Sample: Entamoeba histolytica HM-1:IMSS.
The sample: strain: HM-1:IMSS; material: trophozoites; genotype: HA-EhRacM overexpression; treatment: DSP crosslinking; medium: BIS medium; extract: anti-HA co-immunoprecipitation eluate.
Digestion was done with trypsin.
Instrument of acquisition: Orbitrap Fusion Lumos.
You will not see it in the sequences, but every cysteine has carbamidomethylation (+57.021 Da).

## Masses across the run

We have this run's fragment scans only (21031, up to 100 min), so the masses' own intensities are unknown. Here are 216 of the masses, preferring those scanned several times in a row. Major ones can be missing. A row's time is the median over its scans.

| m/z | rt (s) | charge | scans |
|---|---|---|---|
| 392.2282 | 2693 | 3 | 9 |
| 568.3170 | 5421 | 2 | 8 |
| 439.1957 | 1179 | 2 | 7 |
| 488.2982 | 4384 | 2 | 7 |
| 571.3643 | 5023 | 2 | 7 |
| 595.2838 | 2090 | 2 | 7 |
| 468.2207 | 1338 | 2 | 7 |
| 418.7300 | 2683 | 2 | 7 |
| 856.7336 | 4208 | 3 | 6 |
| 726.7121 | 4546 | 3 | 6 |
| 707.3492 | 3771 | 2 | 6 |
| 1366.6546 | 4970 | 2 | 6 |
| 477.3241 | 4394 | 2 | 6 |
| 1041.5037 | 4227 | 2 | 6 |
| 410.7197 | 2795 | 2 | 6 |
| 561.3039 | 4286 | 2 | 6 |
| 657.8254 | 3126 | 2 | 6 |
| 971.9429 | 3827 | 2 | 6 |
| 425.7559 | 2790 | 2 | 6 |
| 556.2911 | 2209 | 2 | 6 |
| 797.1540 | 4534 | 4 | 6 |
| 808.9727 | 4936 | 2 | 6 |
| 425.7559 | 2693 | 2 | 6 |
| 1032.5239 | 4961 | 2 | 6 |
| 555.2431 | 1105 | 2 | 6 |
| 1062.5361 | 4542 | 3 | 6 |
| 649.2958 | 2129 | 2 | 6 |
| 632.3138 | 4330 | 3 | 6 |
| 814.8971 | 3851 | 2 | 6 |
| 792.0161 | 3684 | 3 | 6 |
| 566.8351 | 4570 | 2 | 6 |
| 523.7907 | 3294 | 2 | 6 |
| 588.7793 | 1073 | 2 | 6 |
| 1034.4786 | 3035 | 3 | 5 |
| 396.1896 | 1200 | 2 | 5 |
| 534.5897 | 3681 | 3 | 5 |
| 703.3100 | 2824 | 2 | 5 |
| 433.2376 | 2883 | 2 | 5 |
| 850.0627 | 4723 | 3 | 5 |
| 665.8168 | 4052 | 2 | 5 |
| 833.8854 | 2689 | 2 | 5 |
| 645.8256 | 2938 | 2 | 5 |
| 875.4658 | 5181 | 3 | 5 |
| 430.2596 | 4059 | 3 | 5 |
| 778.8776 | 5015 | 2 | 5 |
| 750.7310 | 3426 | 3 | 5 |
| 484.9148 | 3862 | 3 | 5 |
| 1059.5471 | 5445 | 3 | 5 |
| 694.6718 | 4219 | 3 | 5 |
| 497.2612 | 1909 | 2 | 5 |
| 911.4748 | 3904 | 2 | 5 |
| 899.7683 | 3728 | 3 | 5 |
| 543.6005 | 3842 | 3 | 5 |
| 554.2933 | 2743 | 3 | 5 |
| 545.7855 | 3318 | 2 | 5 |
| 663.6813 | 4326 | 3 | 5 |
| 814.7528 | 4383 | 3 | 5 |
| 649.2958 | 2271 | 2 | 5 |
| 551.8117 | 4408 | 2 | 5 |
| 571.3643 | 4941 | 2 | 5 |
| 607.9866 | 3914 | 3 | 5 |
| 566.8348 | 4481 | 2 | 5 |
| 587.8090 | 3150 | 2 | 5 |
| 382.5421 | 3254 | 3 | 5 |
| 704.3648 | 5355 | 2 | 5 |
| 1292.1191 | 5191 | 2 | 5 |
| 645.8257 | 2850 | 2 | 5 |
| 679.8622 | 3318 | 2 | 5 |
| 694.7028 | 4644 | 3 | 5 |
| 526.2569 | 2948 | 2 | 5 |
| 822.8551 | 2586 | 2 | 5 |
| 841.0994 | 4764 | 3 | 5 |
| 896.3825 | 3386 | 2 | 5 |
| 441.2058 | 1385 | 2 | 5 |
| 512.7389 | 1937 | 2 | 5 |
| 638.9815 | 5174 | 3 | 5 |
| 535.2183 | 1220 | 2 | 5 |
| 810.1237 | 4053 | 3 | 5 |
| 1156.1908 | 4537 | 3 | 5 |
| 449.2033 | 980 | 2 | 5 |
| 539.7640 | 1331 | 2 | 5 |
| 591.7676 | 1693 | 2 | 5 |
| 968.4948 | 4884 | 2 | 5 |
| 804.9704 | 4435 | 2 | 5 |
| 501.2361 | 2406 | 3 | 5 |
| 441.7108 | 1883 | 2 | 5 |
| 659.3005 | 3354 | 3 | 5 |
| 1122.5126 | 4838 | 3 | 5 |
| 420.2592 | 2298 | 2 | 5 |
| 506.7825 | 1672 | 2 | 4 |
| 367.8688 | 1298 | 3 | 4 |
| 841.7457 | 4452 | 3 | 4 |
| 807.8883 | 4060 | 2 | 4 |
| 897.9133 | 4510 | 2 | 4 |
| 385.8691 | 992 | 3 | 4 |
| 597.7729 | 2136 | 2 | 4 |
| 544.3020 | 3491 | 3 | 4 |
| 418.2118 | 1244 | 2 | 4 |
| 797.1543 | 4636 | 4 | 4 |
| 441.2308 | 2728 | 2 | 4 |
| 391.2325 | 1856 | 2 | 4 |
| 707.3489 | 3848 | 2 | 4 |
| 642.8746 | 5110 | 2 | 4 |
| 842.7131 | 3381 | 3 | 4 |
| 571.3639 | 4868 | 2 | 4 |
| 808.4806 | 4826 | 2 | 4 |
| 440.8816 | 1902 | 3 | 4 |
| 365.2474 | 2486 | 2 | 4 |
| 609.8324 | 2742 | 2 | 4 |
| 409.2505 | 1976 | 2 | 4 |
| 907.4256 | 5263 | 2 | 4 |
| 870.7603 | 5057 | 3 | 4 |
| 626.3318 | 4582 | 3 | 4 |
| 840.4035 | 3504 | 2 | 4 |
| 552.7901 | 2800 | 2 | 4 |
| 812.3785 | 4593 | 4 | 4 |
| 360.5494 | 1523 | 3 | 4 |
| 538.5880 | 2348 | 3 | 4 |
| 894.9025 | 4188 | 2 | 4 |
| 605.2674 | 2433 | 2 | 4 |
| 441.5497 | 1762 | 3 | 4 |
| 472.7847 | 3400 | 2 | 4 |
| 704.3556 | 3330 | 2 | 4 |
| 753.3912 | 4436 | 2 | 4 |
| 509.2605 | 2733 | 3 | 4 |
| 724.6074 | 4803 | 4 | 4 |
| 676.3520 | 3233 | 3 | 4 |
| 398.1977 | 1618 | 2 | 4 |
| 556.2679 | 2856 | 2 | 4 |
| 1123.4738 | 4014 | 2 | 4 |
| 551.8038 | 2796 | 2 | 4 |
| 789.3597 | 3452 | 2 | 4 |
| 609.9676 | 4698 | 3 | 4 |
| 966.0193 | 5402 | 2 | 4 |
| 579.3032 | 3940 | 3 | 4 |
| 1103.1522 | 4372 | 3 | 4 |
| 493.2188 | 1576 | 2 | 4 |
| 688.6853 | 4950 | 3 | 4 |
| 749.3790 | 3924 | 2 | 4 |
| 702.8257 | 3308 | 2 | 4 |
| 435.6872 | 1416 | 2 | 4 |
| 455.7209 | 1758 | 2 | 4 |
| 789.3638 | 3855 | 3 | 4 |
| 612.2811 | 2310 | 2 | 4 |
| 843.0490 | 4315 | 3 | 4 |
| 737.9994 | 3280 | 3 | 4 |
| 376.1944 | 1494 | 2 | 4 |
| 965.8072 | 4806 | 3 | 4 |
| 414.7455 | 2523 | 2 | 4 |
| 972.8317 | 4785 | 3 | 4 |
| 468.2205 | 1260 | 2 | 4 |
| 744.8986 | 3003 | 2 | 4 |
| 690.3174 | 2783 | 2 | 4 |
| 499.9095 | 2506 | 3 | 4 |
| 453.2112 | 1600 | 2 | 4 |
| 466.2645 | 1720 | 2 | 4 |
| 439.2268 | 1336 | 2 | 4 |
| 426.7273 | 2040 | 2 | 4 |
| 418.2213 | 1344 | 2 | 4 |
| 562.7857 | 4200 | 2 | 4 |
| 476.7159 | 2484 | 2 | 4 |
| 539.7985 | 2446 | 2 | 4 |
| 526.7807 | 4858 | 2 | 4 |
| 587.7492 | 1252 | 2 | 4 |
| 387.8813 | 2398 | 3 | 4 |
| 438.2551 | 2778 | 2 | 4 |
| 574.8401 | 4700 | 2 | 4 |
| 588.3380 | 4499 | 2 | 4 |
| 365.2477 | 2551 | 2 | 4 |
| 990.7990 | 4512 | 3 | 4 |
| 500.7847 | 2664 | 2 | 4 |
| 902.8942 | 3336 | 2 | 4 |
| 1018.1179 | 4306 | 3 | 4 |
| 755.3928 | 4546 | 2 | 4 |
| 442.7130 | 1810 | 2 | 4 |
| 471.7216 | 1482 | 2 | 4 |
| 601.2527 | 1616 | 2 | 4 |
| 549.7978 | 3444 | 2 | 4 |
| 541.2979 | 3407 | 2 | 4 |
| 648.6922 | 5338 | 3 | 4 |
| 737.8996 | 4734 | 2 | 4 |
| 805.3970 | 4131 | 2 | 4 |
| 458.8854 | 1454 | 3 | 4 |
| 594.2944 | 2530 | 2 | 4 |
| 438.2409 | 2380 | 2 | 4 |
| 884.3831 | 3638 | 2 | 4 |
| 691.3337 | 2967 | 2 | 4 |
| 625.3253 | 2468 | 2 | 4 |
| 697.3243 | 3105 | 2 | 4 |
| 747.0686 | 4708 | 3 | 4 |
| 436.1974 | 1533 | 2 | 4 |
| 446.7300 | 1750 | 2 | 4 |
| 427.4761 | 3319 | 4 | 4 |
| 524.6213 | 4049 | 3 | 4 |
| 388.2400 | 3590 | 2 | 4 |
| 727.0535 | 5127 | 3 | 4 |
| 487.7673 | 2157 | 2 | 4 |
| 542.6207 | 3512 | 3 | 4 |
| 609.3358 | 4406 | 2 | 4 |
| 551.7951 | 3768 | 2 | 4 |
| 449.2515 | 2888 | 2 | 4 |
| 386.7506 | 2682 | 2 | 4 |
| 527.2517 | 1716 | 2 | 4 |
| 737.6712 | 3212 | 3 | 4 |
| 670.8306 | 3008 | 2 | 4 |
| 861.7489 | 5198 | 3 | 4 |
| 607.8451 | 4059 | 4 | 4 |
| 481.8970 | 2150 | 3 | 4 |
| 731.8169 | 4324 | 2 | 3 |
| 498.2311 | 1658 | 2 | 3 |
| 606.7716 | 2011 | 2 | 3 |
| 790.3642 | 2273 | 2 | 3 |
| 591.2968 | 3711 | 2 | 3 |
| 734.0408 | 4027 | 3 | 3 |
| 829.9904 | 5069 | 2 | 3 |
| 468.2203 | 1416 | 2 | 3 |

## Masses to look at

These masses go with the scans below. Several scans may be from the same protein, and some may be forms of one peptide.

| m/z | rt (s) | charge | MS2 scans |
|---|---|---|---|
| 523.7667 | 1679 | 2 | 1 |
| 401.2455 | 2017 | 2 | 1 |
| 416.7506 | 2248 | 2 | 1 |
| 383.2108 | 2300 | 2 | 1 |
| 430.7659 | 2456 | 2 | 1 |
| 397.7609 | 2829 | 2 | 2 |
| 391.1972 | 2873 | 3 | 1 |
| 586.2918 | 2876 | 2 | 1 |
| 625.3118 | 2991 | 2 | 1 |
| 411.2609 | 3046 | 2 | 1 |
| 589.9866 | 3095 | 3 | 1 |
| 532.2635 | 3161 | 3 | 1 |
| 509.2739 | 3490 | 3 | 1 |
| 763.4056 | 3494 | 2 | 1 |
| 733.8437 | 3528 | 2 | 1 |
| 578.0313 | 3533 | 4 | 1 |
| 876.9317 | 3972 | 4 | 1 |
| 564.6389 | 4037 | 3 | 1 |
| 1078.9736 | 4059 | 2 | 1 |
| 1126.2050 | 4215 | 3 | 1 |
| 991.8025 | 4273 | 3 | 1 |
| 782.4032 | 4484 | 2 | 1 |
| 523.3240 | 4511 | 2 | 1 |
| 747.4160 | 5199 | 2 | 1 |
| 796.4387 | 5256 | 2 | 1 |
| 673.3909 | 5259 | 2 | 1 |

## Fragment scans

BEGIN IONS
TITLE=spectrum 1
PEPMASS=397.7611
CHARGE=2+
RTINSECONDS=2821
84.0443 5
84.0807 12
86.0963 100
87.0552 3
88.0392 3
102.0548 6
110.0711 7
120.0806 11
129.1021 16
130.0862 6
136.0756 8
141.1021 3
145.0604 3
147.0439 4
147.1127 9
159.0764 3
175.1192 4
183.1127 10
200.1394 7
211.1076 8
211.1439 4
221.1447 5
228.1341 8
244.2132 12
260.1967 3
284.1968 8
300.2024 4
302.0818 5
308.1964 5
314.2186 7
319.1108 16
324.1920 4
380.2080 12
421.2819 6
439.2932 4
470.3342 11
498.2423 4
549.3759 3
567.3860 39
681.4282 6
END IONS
Peaks accounted for:
ion	m/z
y1	147.1127
y2	260.1967
y4	470.3342
y5	567.3860
y5(2+)	284.1968
y6	681.4282
b2	228.1341
y1-H2O	129.1021
y1-NH3	130.0862
b2-NH3	211.1076
a2	200.1394
int(PL)	211.1439
int(PPL)	308.1964
int(PPLI)	421.2819
imm(K-NH3)	84.0807
imm(L/I)	86.0963
imm(N)	87.0552
Suggested sequence: INPPLIK
Conf.: very high, 99%

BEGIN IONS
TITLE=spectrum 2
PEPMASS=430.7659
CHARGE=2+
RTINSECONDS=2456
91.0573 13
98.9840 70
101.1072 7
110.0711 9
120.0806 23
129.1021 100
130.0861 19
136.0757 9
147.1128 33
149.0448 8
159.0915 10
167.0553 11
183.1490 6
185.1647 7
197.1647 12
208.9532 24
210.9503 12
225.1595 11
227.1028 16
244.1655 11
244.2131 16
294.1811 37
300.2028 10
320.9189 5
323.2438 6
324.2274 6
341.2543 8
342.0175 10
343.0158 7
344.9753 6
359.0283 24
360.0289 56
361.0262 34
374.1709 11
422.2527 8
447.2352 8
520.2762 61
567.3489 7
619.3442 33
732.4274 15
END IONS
Peaks accounted for:
ion	m/z
y1	147.1128
y2	294.1811
y4	520.2762
y5	619.3442
y6	732.4274
b3	341.2543
b5	567.3489
y1-H2O	129.1021
y1-NH3	130.0861
b2-NH3	225.1595
b3-H2O	323.2438
b3-NH3	324.2274
a1	101.1072
precursor-NH3(2+)	422.2527
int(PEF)	374.1709
imm(F)	120.0806
Suggested sequence: KLVPEFK
Conf.: very high, 99%

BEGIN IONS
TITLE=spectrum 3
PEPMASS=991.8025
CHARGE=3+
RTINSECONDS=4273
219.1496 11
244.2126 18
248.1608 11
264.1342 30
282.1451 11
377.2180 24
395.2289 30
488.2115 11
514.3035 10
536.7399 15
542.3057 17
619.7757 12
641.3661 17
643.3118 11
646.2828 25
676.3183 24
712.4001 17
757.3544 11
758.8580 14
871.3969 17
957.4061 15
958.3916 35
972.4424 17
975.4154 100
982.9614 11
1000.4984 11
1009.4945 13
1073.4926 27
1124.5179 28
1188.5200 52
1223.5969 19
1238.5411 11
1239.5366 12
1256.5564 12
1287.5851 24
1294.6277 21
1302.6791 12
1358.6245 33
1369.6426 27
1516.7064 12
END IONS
Peaks accounted for:
ion	m/z
y2	248.1608
y3	395.2289
y5	643.3118
y6	757.3544
y7	871.3969
y8	972.4424
y9	1073.4926
y10	1188.5200
y11	1287.5851
y12	1358.6245
b6	646.2828
b9	975.4154
b12	1256.5564
b13	1369.6426
b14	1516.7064
y3-H2O	377.2180
y9-CH4SO	1009.4945
y10-CH4SO	1124.5179
y11-CH4SO	1223.5969
y12-CH4SO	1294.6277
b9-H2O	957.4061
b9-NH3	958.3916
b12-H2O	1238.5411
b12-NH3	1239.5366
int(PSP-H2O)	264.1342
int(PSP)	282.1451
int(PPSLFV)	641.3661
Suggested sequence: SPSPNYSNQPPSLFVAVDTTNNTM(+15.99)FTK
Conf.: very high, 98%

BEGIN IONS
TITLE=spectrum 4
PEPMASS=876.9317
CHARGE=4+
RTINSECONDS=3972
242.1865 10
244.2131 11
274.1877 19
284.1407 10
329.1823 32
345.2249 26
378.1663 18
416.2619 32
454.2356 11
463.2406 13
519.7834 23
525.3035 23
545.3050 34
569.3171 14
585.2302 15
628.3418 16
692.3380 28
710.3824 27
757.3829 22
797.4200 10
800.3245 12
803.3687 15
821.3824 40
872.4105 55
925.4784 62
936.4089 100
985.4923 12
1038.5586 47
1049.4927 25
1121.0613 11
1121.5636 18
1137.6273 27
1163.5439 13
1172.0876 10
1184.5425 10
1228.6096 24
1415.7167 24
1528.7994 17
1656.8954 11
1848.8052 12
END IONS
Peaks accounted for:
ion	m/z
y2	274.1877
y3	345.2249
y4	416.2619
y5	545.3050
y6	692.3380
y7	821.3824
y8	936.4089
y9	1049.4927
y10	1163.5439
y16	1848.8052
y20(2+)	1184.5425
b3	329.1823
b5	525.3035
b7	710.3824
b8	797.4200
b9	925.4784
b9(2+)	463.2406
b10	1038.5586
b10(2+)	519.7834
b11	1137.6273
b11(2+)	569.3171
b13	1415.7167
b14	1528.7994
b15	1656.8954
b20(2+)	1121.0613
b22(2+)	1228.6096
y6-CH4SO	628.3418
y7-CH4SO	757.3829
y7-H2O	803.3687
y8-CH4SO	872.4105
y9-CH4SO	985.4923
b9-H2O(2+)	454.2356
int(IK)	242.1865
int(PW)	284.1407
int(VYD)	378.1663
int(PWGED)	585.2302
b20(2+) 13C	1121.5636
Suggested sequence: KAEPVGQSQIVYDIKPWGEDTNLDEM(+15.99)EAAVR
Conf.: very high, 99%

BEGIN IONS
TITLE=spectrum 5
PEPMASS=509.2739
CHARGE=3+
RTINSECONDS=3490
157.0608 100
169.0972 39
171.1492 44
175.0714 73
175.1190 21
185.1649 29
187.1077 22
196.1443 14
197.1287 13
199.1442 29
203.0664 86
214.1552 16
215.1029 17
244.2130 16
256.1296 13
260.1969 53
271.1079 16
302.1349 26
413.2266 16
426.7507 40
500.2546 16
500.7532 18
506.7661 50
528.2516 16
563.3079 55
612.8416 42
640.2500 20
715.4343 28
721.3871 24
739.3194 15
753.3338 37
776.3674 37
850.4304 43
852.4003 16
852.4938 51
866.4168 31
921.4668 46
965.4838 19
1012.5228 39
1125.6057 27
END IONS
Peaks accounted for:
ion	m/z
y2	260.1969
y6	715.4343
y7	852.4938
y7(2+)	426.7507
y8	1012.5228
y8(2+)	506.7661
y9	1125.6057
y9(2+)	563.3079
y10(2+)	612.8416
b2	203.0664
b3	302.1349
a2	175.0714
int(VV-CO)	171.1492
int(DV-CO)	187.1077
int(VV)	199.1442
int(DV)	215.1029
Suggested sequence: SDVVLCHNDLLLK
Conf.: very high, 99%

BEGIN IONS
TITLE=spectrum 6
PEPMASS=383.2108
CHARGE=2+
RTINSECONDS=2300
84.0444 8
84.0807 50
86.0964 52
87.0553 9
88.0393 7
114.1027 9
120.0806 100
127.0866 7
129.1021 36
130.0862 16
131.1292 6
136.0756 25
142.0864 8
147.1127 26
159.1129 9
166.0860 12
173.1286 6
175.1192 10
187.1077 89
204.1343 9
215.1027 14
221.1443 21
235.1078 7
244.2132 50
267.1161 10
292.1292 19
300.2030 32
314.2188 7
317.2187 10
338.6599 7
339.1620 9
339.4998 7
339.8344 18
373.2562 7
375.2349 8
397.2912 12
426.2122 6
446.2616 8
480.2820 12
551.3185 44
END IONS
Peaks accounted for:
ion	m/z
y1	147.1127
y3	317.2187
y4	480.2820
y5	551.3185
b2	215.1027
y1-H2O	129.1021
y1-NH3	130.0862
a1	88.0393
a2	187.1077
int(AYG)	292.1292
imm(K-NH3)	84.0807
imm(L/I)	86.0964
imm(Y)	136.0756
Suggested sequence: DVAYGIK
Conf.: moderate, 75%
Alternatives: other (very low, 25%)

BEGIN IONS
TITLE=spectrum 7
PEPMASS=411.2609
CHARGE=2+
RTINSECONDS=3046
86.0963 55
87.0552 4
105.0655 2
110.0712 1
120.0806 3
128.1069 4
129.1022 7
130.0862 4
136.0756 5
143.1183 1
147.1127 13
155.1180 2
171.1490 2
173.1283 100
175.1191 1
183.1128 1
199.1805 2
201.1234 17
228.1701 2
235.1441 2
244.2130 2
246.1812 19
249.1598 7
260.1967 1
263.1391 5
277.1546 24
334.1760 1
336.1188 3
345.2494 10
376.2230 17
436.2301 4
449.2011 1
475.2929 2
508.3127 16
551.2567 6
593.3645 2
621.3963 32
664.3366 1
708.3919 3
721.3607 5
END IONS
Peaks accounted for:
ion	m/z
y1	147.1127
y2	246.1812
y3	345.2494
y4	508.3127
y5	621.3963
b2	201.1234
y1-H2O	129.1022
y1-NH3	130.0862
y2-H2O	228.1701
b2-H2O	183.1128
a2	173.1283
int(YV-CO)	235.1441
int(IY-CO)	249.1598
int(YV)	263.1391
int(IY)	277.1546
int(IYV)	376.2230
int(IYVV)	475.2929
imm(L/I)	86.0963
imm(Y)	136.0756
Suggested sequence: SIIYVVK
Conf.: very high, 99%

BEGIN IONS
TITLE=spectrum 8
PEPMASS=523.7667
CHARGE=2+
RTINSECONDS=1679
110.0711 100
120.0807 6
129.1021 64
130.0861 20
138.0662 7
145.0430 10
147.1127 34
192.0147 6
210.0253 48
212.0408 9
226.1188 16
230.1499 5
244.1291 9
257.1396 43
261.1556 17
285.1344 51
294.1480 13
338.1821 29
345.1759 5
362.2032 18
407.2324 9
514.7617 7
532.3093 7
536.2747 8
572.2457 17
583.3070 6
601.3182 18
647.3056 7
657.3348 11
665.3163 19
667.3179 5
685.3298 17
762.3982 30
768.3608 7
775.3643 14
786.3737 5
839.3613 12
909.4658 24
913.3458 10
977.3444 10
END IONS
Peaks accounted for:
ion	m/z
y1	147.1127
y2	261.1556
y3	362.2032
y5	532.3093
y7	762.3982
y8	909.4658
b2	285.1344
b5	572.2457
b6	685.3298
b7	786.3737
y1-H2O	129.1021
y1-NH3	130.0861
y2-NH3	244.1291
y3-NH3	345.1759
b6-H2O	667.3179
b7-H2O	768.3608
a2	257.1396
a6	657.3348
precursor-H2O(2+)	514.7617
imm(H)	110.0711
imm(F)	120.0807
Suggested sequence: HFTEGITNK
Conf.: very high, 99%

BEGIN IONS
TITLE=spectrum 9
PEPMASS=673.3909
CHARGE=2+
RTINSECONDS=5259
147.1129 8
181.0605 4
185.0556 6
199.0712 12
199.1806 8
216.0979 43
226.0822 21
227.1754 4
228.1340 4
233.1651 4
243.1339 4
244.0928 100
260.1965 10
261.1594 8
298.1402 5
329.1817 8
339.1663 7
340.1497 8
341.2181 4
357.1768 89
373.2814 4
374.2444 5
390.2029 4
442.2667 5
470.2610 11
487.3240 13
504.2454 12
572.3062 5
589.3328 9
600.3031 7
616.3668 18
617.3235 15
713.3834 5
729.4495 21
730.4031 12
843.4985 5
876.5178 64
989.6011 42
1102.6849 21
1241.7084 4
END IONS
Peaks accounted for:
ion	m/z
y1	147.1129
y2	260.1965
y3	373.2814
y4	487.3240
y5	616.3668
y6	729.4495
y7	876.5178
y8	989.6011
y9	1102.6849
b2	244.0928
b3	357.1768
b4	470.2610
b5	617.3235
b2-H2O	226.0822
b3-H2O	339.1663
b3-NH3	340.1497
b5-NH3	600.3031
b6-NH3	713.3834
a2	216.0979
a3	329.1817
a4	442.2667
a5	589.3328
int(LI-CO)	199.1806
int(LI)	227.1754
int(NI)	228.1340
int(IF-CO)	233.1651
int(EL)	243.1339
int(IF)	261.1594
int(NIL)	341.2181
int(LIF)	374.2444
int(FLE)	390.2029
int(FLEN)	504.2454
Suggested sequence: NELIFLENILK
Conf.: very high, 99%

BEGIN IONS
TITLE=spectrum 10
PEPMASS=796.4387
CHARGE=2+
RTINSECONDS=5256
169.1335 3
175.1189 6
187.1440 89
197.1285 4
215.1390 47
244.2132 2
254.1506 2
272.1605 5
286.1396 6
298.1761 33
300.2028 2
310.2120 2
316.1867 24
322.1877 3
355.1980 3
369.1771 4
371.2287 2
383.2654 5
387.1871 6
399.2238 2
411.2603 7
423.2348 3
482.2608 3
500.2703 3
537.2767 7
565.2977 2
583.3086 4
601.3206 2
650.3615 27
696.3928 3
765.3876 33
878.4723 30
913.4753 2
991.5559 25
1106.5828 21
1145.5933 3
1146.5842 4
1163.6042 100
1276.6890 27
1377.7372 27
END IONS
Peaks accounted for:
ion	m/z
y1	175.1189
y2	322.1877
y3	423.2348
y4	537.2767
y5	650.3615
y6	765.3876
y7	878.4723
y8	991.5559
y9	1106.5828
y10	1163.6042
y11	1276.6890
y12	1377.7372
b2	215.1390
b3	316.1867
b6	601.3206
y10-H2O	1145.5933
y10-NH3	1146.5842
b2-H2O	197.1285
b3-H2O	298.1761
b4-H2O	411.2603
b6-H2O	583.3086
b7-H2O	696.3928
a2	187.1440
int(TIG-H2O)	254.1506
int(TIG)	272.1605
int(IGD)	286.1396
int(TIGD)	387.1871
int(IGDL)	399.2238
Suggested sequence: TLTIGDLIDLNTFR
Conf.: very high, 99%

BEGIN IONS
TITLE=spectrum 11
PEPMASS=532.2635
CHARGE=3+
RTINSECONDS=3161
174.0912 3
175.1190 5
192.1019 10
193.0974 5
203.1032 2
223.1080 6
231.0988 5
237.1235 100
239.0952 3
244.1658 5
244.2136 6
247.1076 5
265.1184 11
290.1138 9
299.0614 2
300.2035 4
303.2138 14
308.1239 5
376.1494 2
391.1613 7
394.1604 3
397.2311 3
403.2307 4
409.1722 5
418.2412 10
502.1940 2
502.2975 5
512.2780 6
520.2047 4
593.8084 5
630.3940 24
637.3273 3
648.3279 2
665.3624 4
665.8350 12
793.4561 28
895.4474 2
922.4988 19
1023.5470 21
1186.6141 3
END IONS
Peaks accounted for:
ion	m/z
y2	303.2138
y3	418.2412
y5	630.3940
y6	793.4561
y6(2+)	397.2311
y7	922.4988
y8	1023.5470
y8(2+)	512.2780
y9	1186.6141
y9(2+)	593.8084
y10(2+)	637.3273
y11(2+)	665.8350
b2	265.1184
b4	409.1722
b2-H2O	247.1076
b4-H2O	391.1613
a2	237.1235
int(TE-CO)	203.1032
int(TE)	231.0988
int(YGS-H2O)	290.1138
int(YGS)	308.1239
int(YTE-H2O)	376.1494
int(YTE)	394.1604
Suggested sequence: TYGSYTEYVIDRK
Conf.: very high, 99%

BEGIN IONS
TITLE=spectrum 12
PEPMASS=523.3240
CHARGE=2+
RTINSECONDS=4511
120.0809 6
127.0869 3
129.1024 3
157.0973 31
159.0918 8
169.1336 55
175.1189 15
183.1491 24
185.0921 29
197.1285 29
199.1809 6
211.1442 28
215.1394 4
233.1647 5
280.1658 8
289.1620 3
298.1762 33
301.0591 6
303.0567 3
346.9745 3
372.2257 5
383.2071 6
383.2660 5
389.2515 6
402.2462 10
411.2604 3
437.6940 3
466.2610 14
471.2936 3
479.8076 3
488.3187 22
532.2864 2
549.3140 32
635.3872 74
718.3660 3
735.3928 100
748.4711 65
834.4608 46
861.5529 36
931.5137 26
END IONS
Peaks accounted for:
ion	m/z
y1	175.1189
y3	389.2515
y4	488.3187
y5	635.3872
y6	748.4711
y7	861.5529
y8(2+)	479.8076
b2	185.0921
b3	298.1762
b4	411.2604
y3-NH3	372.2257
y4-NH3	471.2936
b3-H2O	280.1658
a2	157.0973
a4	383.2660
int(TL-H2O)	197.1285
int(TL)	215.1394
imm(F)	120.0809
Suggested sequence: SPLLFVTLR
Conf.: very high, 99%
Another precursor seems to contribute: IPVWFLNR (2+), giving b2 211.1442, y2 289.1620, y3 402.2462, y4 549.3140, y5 735.3928, y6 834.4608, y7 931.5137

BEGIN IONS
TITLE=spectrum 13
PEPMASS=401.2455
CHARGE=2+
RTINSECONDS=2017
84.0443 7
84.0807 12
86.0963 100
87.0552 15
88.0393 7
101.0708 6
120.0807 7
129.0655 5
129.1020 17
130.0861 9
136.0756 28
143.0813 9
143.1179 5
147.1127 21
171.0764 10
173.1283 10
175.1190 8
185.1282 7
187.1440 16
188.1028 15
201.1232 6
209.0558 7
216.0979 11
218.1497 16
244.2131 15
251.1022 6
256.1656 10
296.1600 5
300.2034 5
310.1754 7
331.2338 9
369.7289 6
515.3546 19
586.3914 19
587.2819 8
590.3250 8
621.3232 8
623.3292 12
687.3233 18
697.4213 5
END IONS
Peaks accounted for:
ion	m/z
y1	147.1127
y2	218.1497
y3	331.2338
y5	515.3546
y6	586.3914
b2	216.0979
y1-H2O	129.1020
y1-NH3	130.0861
y2-NH3	201.1232
a1	87.0552
a2	188.1028
int(AI)	185.1282
int(AIA)	256.1656
imm(K-NH3)	84.0807
imm(L/I)	86.0963
Suggested sequence: NTAIAIAK
Conf.: very high, 98%

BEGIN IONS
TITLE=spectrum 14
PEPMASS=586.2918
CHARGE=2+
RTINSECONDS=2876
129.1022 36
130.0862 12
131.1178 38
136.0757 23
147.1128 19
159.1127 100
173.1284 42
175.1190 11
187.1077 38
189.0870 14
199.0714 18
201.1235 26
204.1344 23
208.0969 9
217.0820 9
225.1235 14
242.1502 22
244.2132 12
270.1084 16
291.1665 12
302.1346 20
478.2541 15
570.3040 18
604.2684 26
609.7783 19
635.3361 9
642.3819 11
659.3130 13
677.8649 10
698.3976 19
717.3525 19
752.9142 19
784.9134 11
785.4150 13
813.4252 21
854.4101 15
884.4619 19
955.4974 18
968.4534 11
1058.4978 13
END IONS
Peaks accounted for:
ion	m/z
y1	175.1190
y4	570.3040
y5	698.3976
y6	813.4252
y7	884.4619
y8	955.4974
y8(2+)	478.2541
b2	217.0820
b2-H2O	199.0714
b3-H2O	270.1084
a2	189.0870
Suggested sequence: DTAADKFTFR
Conf.: very high, 99%
Another precursor seems to contribute: LQSIVSYNHLGNNDGK (3+), giving y1 147.1128, y2 204.1344, b2 242.1502, y6 604.2684, y7 717.3525, y8 854.4101, y9 968.4534

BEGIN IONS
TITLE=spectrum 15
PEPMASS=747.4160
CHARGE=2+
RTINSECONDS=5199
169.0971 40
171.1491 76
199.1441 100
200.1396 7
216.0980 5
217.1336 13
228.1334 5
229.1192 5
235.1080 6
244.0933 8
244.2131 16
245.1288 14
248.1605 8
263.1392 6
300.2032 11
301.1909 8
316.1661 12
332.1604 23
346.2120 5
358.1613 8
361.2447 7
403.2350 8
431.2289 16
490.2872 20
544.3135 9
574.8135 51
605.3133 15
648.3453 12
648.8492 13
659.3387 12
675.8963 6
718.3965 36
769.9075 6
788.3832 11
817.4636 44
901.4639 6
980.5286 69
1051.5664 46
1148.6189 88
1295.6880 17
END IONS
Peaks accounted for:
ion	m/z
y2	248.1605
y3	361.2447
y4	490.2872
y5	605.3133
y6	718.3965
y7	817.4636
y8	980.5286
y9	1051.5664
y10	1148.6189
y10(2+)	574.8135
y11	1295.6880
y11(2+)	648.3453
b2	199.1441
b3	346.2120
a2	171.1491
int(PA)	169.0971
int(FP-CO)	217.1336
int(LD)	229.1192
int(AY)	235.1080
int(FP)	245.1288
int(YV)	263.1392
int(FPA)	316.1661
int(PAY)	332.1604
int(LDE)	358.1613
int(PAYV)	431.2289
int(PAYVL)	544.3135
int(PAYVLD)	659.3387
y11(2+) 13C	648.8492
Suggested sequence: VVFPAYVLDELTK
Conf.: very high, 99%

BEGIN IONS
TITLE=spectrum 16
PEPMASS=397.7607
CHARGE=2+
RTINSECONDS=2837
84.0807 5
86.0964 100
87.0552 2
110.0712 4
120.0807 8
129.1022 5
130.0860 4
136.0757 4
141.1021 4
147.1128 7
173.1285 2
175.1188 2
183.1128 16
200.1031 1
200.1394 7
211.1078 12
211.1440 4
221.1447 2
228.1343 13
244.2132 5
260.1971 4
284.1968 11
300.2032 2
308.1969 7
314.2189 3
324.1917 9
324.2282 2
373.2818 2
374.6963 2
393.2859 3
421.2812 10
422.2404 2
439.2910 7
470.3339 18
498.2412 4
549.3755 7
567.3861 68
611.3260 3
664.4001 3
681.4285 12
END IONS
The same precursor as scan 1 and at about the same time. Shared peaks include scan 1's b2, y1, y2, y4, y5, y5(2+) and y6.
Peaks accounted for:
ion	m/z
y1	147.1128
y2	260.1971
y3	373.2818
y4	470.3339
y5	567.3861
y5(2+)	284.1968
y6	681.4285
b2	228.1343
b4	422.2404
y1-H2O	129.1022
y1-NH3	130.0860
y6-NH3	664.4001
b2-NH3	211.1078
a2	200.1394
int(PL)	211.1440
int(PPL)	308.1969
int(PLI)	324.2282
int(PPLI)	421.2812
imm(K-NH3)	84.0807
imm(L/I)	86.0964
imm(N)	87.0552
Suggested sequence: INPPLIK
Conf.: very high, 99%

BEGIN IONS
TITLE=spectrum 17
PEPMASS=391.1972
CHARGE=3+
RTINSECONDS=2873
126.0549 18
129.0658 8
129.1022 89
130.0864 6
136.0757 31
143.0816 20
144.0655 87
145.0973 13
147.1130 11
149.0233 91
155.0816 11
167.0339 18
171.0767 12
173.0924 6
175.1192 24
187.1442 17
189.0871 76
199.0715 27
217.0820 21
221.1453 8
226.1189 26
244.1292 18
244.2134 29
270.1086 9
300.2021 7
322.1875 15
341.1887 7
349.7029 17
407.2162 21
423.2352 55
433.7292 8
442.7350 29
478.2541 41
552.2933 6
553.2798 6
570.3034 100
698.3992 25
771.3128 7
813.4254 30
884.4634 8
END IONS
Same neutral mass as scan 14, in a different charge state and at about the same time. The peaks in common include scan 14's b2, y1, y4, y5, y6, y7 and y8(2+).
Peaks accounted for:
ion	m/z
y1	175.1192
y2	322.1875
y3	423.2352
y4	570.3034
y5	698.3992
y5(2+)	349.7029
y6	813.4254
y6(2+)	407.2162
y7	884.4634
y7(2+)	442.7350
y8(2+)	478.2541
b2	217.0820
y4-H2O	552.2933
y4-NH3	553.2798
y5-NH3(2+)	341.1887
y7-H2O(2+)	433.7292
b2-H2O	199.0715
b3-H2O	270.1086
a2	189.0871
int(AA)	143.0816
int(TA-CO)	145.0973
int(TA-H2O)	155.0816
int(TA)	173.0924
int(DK)	244.1292
Suggested sequence: DTAADKFTFR
Conf.: very high, 99%

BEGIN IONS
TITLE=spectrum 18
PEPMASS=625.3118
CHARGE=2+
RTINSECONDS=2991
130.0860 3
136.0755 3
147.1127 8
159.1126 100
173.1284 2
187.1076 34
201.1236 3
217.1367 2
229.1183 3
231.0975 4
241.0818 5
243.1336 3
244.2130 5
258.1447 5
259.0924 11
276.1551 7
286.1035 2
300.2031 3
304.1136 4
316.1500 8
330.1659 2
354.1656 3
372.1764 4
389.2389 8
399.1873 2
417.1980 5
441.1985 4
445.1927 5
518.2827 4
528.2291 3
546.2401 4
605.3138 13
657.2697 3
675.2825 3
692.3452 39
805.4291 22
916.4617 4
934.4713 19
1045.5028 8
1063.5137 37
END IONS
Peaks accounted for:
ion	m/z
y1	147.1127
y2	276.1551
y3	389.2389
y4	518.2827
y5	605.3138
y6	692.3452
y7	805.4291
y8	934.4713
y9	1063.5137
b2	187.1076
b3	316.1500
b4	445.1927
y1-NH3	130.0860
y2-H2O	258.1447
y8-H2O	916.4617
y9-H2O	1045.5028
a2	159.1126
a4	417.1980
int(LS-CO)	173.1284
int(LS)	201.1236
int(VE)	229.1183
int(EE-CO)	231.0975
int(EE-H2O)	241.0818
int(EL)	243.1336
int(EE)	259.0924
int(SSE-H2O)	286.1035
int(SSE)	304.1136
int(ELS)	330.1659
int(EEL-H2O)	354.1656
int(EEL)	372.1764
Suggested sequence: SVEELSSEIEK
Conf.: very high, 99%

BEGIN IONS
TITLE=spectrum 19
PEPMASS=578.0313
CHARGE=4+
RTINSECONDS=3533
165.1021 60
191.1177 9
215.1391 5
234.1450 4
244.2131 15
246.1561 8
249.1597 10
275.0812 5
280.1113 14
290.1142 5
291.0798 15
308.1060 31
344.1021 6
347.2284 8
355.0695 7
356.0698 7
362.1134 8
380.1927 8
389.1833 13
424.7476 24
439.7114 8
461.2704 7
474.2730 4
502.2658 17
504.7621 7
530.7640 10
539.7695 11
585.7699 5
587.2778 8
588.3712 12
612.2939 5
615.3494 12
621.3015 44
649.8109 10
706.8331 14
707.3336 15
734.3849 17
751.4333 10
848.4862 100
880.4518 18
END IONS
Peaks accounted for:
ion	m/z
y3	347.2284
y4	461.2704
y5	621.3015
y6	734.3849
b3	380.1927
b6(2+)	389.1833
b7(2+)	439.7114
b9(2+)	539.7695
b11(2+)	649.8109
b12(2+)	706.8331
b9-H2O(2+)	530.7640
b10-H2O(2+)	612.2939
a2	215.1391
int(CNS-H2O)	344.1021
int(CNS)	362.1134
b12(2+) 13C	707.3336
Suggested sequence: LEHYPHTISYGNYLCNSLK
Conf.: very high, 99%

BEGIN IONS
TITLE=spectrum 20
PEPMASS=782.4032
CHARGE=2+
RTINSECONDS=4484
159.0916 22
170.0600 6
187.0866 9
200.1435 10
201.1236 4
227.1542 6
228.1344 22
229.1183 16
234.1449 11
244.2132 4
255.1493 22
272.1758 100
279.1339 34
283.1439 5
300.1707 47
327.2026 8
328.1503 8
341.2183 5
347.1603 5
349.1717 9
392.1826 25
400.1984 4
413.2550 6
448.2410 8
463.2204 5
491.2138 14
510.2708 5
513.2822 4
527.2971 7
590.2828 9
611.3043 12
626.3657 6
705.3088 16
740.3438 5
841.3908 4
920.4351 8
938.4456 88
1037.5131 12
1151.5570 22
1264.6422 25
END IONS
Peaks accounted for:
ion	m/z
y2	234.1449
y3	349.1717
y4	448.2410
y5	611.3043
y6	740.3438
y7	841.3908
y8	938.4456
y9	1037.5131
y10	1151.5570
y11	1264.6422
b2	300.1707
b3	413.2550
b4	527.2971
b5	626.3657
y8-H2O	920.4351
b4-NH3	510.2708
a2	272.1758
int(IN)	228.1344
int(INV)	327.2026
int(PTE)	328.1503
int(IIN)	341.2183
int(EYV)	392.1826
int(PTEY)	491.2138
int(PTEYV)	590.2828
int(PTEYVD)	705.3088
imm(W)	159.0916
Suggested sequence: WIINVPTEYVDSK
Conf.: very high, 99%

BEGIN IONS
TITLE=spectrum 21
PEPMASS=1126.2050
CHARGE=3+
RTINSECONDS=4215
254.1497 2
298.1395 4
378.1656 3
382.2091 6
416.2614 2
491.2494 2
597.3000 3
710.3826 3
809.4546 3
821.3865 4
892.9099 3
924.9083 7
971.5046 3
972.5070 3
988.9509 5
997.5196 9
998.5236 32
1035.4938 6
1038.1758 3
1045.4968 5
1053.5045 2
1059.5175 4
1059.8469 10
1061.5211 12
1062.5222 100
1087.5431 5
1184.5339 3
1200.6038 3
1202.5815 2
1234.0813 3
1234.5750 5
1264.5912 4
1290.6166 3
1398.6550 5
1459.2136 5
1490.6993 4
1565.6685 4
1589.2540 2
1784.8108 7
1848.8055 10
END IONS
Against scan 4, the neutral mass is about 128.10 Da lighter. The peaks in common include that scan's y4, y7, y16 and y20(2+).
Peaks accounted for:
ion	m/z
y4	416.2614
y7	821.3865
y11	1264.5912
y14	1565.6685
y16	1848.8055
y16(2+)	924.9083
y17(2+)	988.9509
y18(2+)	1045.4968
y20(2+)	1184.5339
y21(2+)	1234.0813
y22(2+)	1290.6166
y26(2+)	1490.6993
y28(3+)	1059.5175
b3	298.1395
y16-CH4SO	1784.8108
y16-CH4SO(2+)	892.9099
y28(3+) 13C	1059.8469
y21(2+) 13C	1234.5750
Suggested sequence: AEPVGQSQIVYDIKPWGEDTNLDEM(+15.99)EAAVR
Conf.: high, 90%

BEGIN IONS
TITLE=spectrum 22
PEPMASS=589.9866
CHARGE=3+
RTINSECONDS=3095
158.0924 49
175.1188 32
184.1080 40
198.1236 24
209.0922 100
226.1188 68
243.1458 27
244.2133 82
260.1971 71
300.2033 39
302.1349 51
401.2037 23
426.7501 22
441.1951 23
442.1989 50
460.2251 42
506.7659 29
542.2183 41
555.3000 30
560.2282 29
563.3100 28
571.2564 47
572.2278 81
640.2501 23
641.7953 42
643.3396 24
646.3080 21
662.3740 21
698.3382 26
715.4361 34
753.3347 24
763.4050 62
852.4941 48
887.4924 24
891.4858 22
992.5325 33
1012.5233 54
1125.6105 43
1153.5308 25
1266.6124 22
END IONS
Relative to scan 5, the neutral mass is about 242.14 Da heavier. Shared peaks include scan 5's y2, y6, y7, y7(2+), y8, y8(2+), y9 and y9(2+).
Peaks accounted for:
ion	m/z
y2	260.1971
y6	715.4361
y7	852.4941
y7(2+)	426.7501
y8	1012.5233
y8(2+)	506.7659
y9	1125.6105
y9(2+)	563.3100
y11(2+)	662.3740
y13(2+)	763.4050
b2	243.1458
b6	643.3396
b11(2+)	641.7953
b12(2+)	698.3382
b2-NH3	226.1188
int(SDV)	302.1349
int(SDVV)	401.2037
Suggested sequence: NKSDVVLCHNDLLLK
Conf.: very high, 99%

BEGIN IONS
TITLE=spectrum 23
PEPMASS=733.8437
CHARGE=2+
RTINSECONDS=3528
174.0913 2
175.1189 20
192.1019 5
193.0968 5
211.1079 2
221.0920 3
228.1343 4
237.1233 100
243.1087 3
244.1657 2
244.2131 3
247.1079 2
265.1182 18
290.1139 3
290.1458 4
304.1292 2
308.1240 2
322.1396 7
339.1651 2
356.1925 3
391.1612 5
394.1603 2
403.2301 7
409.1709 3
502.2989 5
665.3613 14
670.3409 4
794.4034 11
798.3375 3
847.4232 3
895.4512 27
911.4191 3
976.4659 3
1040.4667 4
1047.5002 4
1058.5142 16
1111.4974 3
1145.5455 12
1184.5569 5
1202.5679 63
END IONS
Compared with scan 11, this peptide measures about 128.10 Da lighter. The peaks in common include scan 11's b2 and b4. Shifted by that mass: that scan's y2 to 175.1189 (y1 here), y3 to 290.1458 (y2 here), y5 to 502.2989 (y4 here), y6 to 665.3613 (y5 here), y7 to 794.4034 (y6 here).
Peaks accounted for:
ion	m/z
y1	175.1189
y2	290.1458
y3	403.2301
y4	502.2989
y5	665.3613
y6	794.4034
y7	895.4512
y8	1058.5142
y9	1145.5455
y10	1202.5679
b2	265.1182
b3	322.1396
b4	409.1709
y10-H2O	1184.5569
b2-H2O	247.1079
b3-H2O	304.1292
b4-H2O	391.1612
a2	237.1233
int(YG-CO)	193.0968
int(YG)	221.0920
int(YGS-H2O)	290.1139
int(YGS)	308.1240
int(YTE)	394.1603
Suggested sequence: TYGSYTEYVIDR
Conf.: very high, 99%

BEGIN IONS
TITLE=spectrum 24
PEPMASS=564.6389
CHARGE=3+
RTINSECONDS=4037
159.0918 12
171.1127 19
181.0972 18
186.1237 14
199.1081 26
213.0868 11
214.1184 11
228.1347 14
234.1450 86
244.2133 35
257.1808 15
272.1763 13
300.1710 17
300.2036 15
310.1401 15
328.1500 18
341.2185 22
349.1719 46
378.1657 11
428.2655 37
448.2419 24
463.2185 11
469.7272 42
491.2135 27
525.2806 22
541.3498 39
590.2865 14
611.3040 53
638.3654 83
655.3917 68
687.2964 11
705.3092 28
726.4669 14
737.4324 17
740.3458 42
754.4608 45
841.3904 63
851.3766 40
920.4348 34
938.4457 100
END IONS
Relative to scan 20, the neutral mass is about 128.10 Da heavier. The peaks in common include scan 20's y2, y3, y4, y5, y6, y7 and y8. Shifted by that mass: scan 20's b2 to 428.2655 (b3 here), b3 to 541.3498 (b4 here), b4 to 655.3917 (b5 here), b5 to 754.4608 (b6 here).
Peaks accounted for:
ion	m/z
y2	234.1450
y3	349.1719
y4	448.2419
y5	611.3040
y6	740.3458
y7	841.3904
y8	938.4457
y8(2+)	469.7272
b3	428.2655
b4	541.3498
b5	655.3917
b6	754.4608
y8-H2O	920.4348
b5-NH3	638.3654
b6-NH3	737.4324
a6	726.4669
int(PT-CO)	171.1127
int(PT-H2O)	181.0972
int(NV-CO)	186.1237
int(PT)	199.1081
int(NV)	214.1184
int(IN)	228.1347
int(WI-CO)	272.1763
int(WI)	300.1710
int(PTE-H2O)	310.1401
int(PTE)	328.1500
int(IIN)	341.2185
int(YVD)	378.1657
int(PTEY)	491.2135
int(PTEYV)	590.2865
int(PTEYVD)	705.3092
imm(W)	159.0918
Suggested sequence: KWIINVPTEYVDSK
Conf.: very high, 99%

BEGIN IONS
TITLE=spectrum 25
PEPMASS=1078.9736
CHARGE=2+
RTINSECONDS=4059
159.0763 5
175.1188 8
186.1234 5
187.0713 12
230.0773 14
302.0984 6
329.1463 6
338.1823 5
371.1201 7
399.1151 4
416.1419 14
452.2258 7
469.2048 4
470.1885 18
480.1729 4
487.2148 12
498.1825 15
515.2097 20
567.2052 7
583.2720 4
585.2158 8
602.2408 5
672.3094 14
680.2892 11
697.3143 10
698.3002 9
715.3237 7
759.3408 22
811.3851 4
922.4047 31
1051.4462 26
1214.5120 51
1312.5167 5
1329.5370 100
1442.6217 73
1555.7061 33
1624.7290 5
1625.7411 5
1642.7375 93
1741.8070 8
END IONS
Peaks accounted for:
ion	m/z
y1	175.1188
y2	338.1823
y3	452.2258
y5	672.3094
y6	759.3408
y7	922.4047
y8	1051.4462
y9	1214.5120
y10	1329.5370
y11	1442.6217
y12	1555.7061
y13	1642.7375
y14	1741.8070
b2	187.0713
b3	302.0984
b4	416.1419
b5	515.2097
b6	602.2408
b7	715.3237
y10-NH3	1312.5167
y13-H2O	1624.7290
b4-NH3	399.1151
b5-NH3	498.1825
b6-NH3	585.2158
b7-H2O	697.3143
b7-NH3	698.3002
b8-NH3	811.3851
a2	159.0763
a5	487.2148
int(DN)	230.0773
int(DNV)	329.1463
y13-H2O 13C	1625.7411
Suggested sequence: GEDNVSLIDYEYSGYNYR
Conf.: very high, 99%

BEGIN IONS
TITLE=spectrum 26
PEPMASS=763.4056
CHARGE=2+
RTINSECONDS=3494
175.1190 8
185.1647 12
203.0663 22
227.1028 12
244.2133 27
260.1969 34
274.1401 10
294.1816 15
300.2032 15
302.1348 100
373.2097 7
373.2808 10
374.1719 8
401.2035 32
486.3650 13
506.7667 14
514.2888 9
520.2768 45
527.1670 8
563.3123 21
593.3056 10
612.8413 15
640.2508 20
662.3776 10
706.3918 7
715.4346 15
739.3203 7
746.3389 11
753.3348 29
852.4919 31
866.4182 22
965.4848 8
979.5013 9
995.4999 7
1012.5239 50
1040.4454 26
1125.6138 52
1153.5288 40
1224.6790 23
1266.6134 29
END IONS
Same neutral mass as scan 5, in a different charge state and at about the same time. Shared peaks include scan 5's y2, y6, y7, y8, y8(2+), y9, y9(2+) and y10(2+).
Peaks accounted for:
ion	m/z
y2	260.1969
y3	373.2808
y4	486.3650
y6	715.4346
y7	852.4919
y8	1012.5239
y8(2+)	506.7667
y9	1125.6138
y9(2+)	563.3123
y10	1224.6790
y10(2+)	612.8413
y11(2+)	662.3776
b2	203.0663
b3	302.1348
b4	401.2035
b5	514.2888
b9	1040.4454
b10	1153.5288
b11	1266.6134
y8-NH3	995.4999
a3	274.1401
a4	373.2097
int(CHND)	527.1670
Suggested sequence: SDVVLCHNDLLLK
Conf.: very high, 99%

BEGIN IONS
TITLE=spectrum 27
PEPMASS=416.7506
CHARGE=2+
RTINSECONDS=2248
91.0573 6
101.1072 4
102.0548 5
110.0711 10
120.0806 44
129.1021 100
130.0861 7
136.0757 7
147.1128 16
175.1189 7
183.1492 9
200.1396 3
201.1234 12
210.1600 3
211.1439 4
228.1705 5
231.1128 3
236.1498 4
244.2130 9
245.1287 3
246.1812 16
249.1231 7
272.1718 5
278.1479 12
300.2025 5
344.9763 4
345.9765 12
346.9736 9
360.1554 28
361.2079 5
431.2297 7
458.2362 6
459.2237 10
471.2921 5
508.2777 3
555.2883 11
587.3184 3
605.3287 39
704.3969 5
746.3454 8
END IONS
Peaks accounted for:
ion	m/z
y1	147.1128
y2	246.1812
y3	361.2079
y4	508.2777
y5	605.3287
y6	704.3969
b2	228.1705
b5	587.3184
y1-H2O	129.1021
y1-NH3	130.0861
b2-H2O	210.1600
b2-NH3	211.1439
a1	101.1072
int(PFD)	360.1554
int(VPFD)	459.2237
imm(F)	120.0806
Suggested sequence: KVPFDVK
Conf.: very high, 99%

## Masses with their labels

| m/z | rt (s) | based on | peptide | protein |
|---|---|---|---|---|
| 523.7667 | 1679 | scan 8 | HFTEGITNK | ethanolamine kinase (C4LSS1) |
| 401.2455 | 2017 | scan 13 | NTAIAIAK | ethanolamine kinase (C4LSS1) |
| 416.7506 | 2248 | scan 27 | KVPFDVK | ethanolamine kinase (C4LSS1) |
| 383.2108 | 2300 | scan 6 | DVAYGIK (uncertain) | Elongation factor 1 beta, putative (B1N4F4), if the peptide is right |
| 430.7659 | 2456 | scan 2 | KLVPEFK | ethanolamine kinase (C4LSS1) |
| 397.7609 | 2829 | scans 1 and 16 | INPPLIK | ethanolamine kinase (C4LSS1) |
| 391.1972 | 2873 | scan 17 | DTAADKFTFR | ethanolamine kinase (C4LSS1) |
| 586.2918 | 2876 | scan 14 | DTAADKFTFR | ethanolamine kinase (C4LSS1) |
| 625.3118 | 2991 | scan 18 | SVEELSSEIEK | ethanolamine kinase (C4LSS1) |
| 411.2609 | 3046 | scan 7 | SIIYVVK | ethanolamine kinase (C4LSS1) |
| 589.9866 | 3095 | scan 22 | NKSDVVLCHNDLLLK | ethanolamine kinase (C4LSS1) |
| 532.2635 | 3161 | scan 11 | TYGSYTEYVIDRK | ethanolamine kinase (C4LSS1) |
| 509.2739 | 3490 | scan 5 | SDVVLCHNDLLLK | ethanolamine kinase (C4LSS1) |
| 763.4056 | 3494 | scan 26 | SDVVLCHNDLLLK | ethanolamine kinase (C4LSS1) |
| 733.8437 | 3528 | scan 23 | TYGSYTEYVIDR | ethanolamine kinase (C4LSS1) |
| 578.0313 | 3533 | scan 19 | LEHYPHTISYGNYLCNSLK | ethanolamine kinase (C4LSS1) |
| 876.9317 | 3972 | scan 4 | KAEPVGQSQIVYDIKPWGEDTNLDEM(+15.99)EAAVR | Elongation factor 1 beta, putative (B1N4F4) |
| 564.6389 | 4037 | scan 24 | KWIINVPTEYVDSK | ethanolamine kinase (C4LSS1) |
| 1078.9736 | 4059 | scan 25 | GEDNVSLIDYEYSGYNYR | ethanolamine kinase (C4LSS1) |
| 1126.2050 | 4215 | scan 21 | AEPVGQSQIVYDIKPWGEDTNLDEM(+15.99)EAAVR | Elongation factor 1 beta, putative (B1N4F4) |
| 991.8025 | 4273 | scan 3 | SPSPNYSNQPPSLFVAVDTTNNTM(+15.99)FTK | ethanolamine kinase (C4LSS1) |
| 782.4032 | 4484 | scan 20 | WIINVPTEYVDSK | ethanolamine kinase (C4LSS1) |
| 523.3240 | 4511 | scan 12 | SPLLFVTLR | ethanolamine kinase (C4LSS1) |
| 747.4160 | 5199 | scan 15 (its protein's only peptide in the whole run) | VVFPAYVLDELTK | Ubiquitin fusion degradation protein, putative (C4M7B6) (rests on one peptide) |
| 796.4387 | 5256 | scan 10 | TLTIGDLIDLNTFR | ethanolamine kinase (C4LSS1) |
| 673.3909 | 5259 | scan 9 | NELIFLENILK | ethanolamine kinase (C4LSS1) |

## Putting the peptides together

- Scans 1, 2, 3, 5, 7, 8, 9, 10, 11, 12, 13, 14, 16, 17, 18, 19, 20, 22, 23, 24, 25, 26 and 27: 20 peptides of ethanolamine kinase (EHI_152340, C4LSS1). These scans cover residues 21-99, 116-128, 159-180, 184-220, 224-249, 254-271 and 313-323 of its 383 residues.
- Scans 4 and 21: 2 peptides of Elongation factor 1 beta, putative (EHI_146390, B1N4F4). These scans cover residues 31-61 of its 122 residues. Scan 6 may belong here too.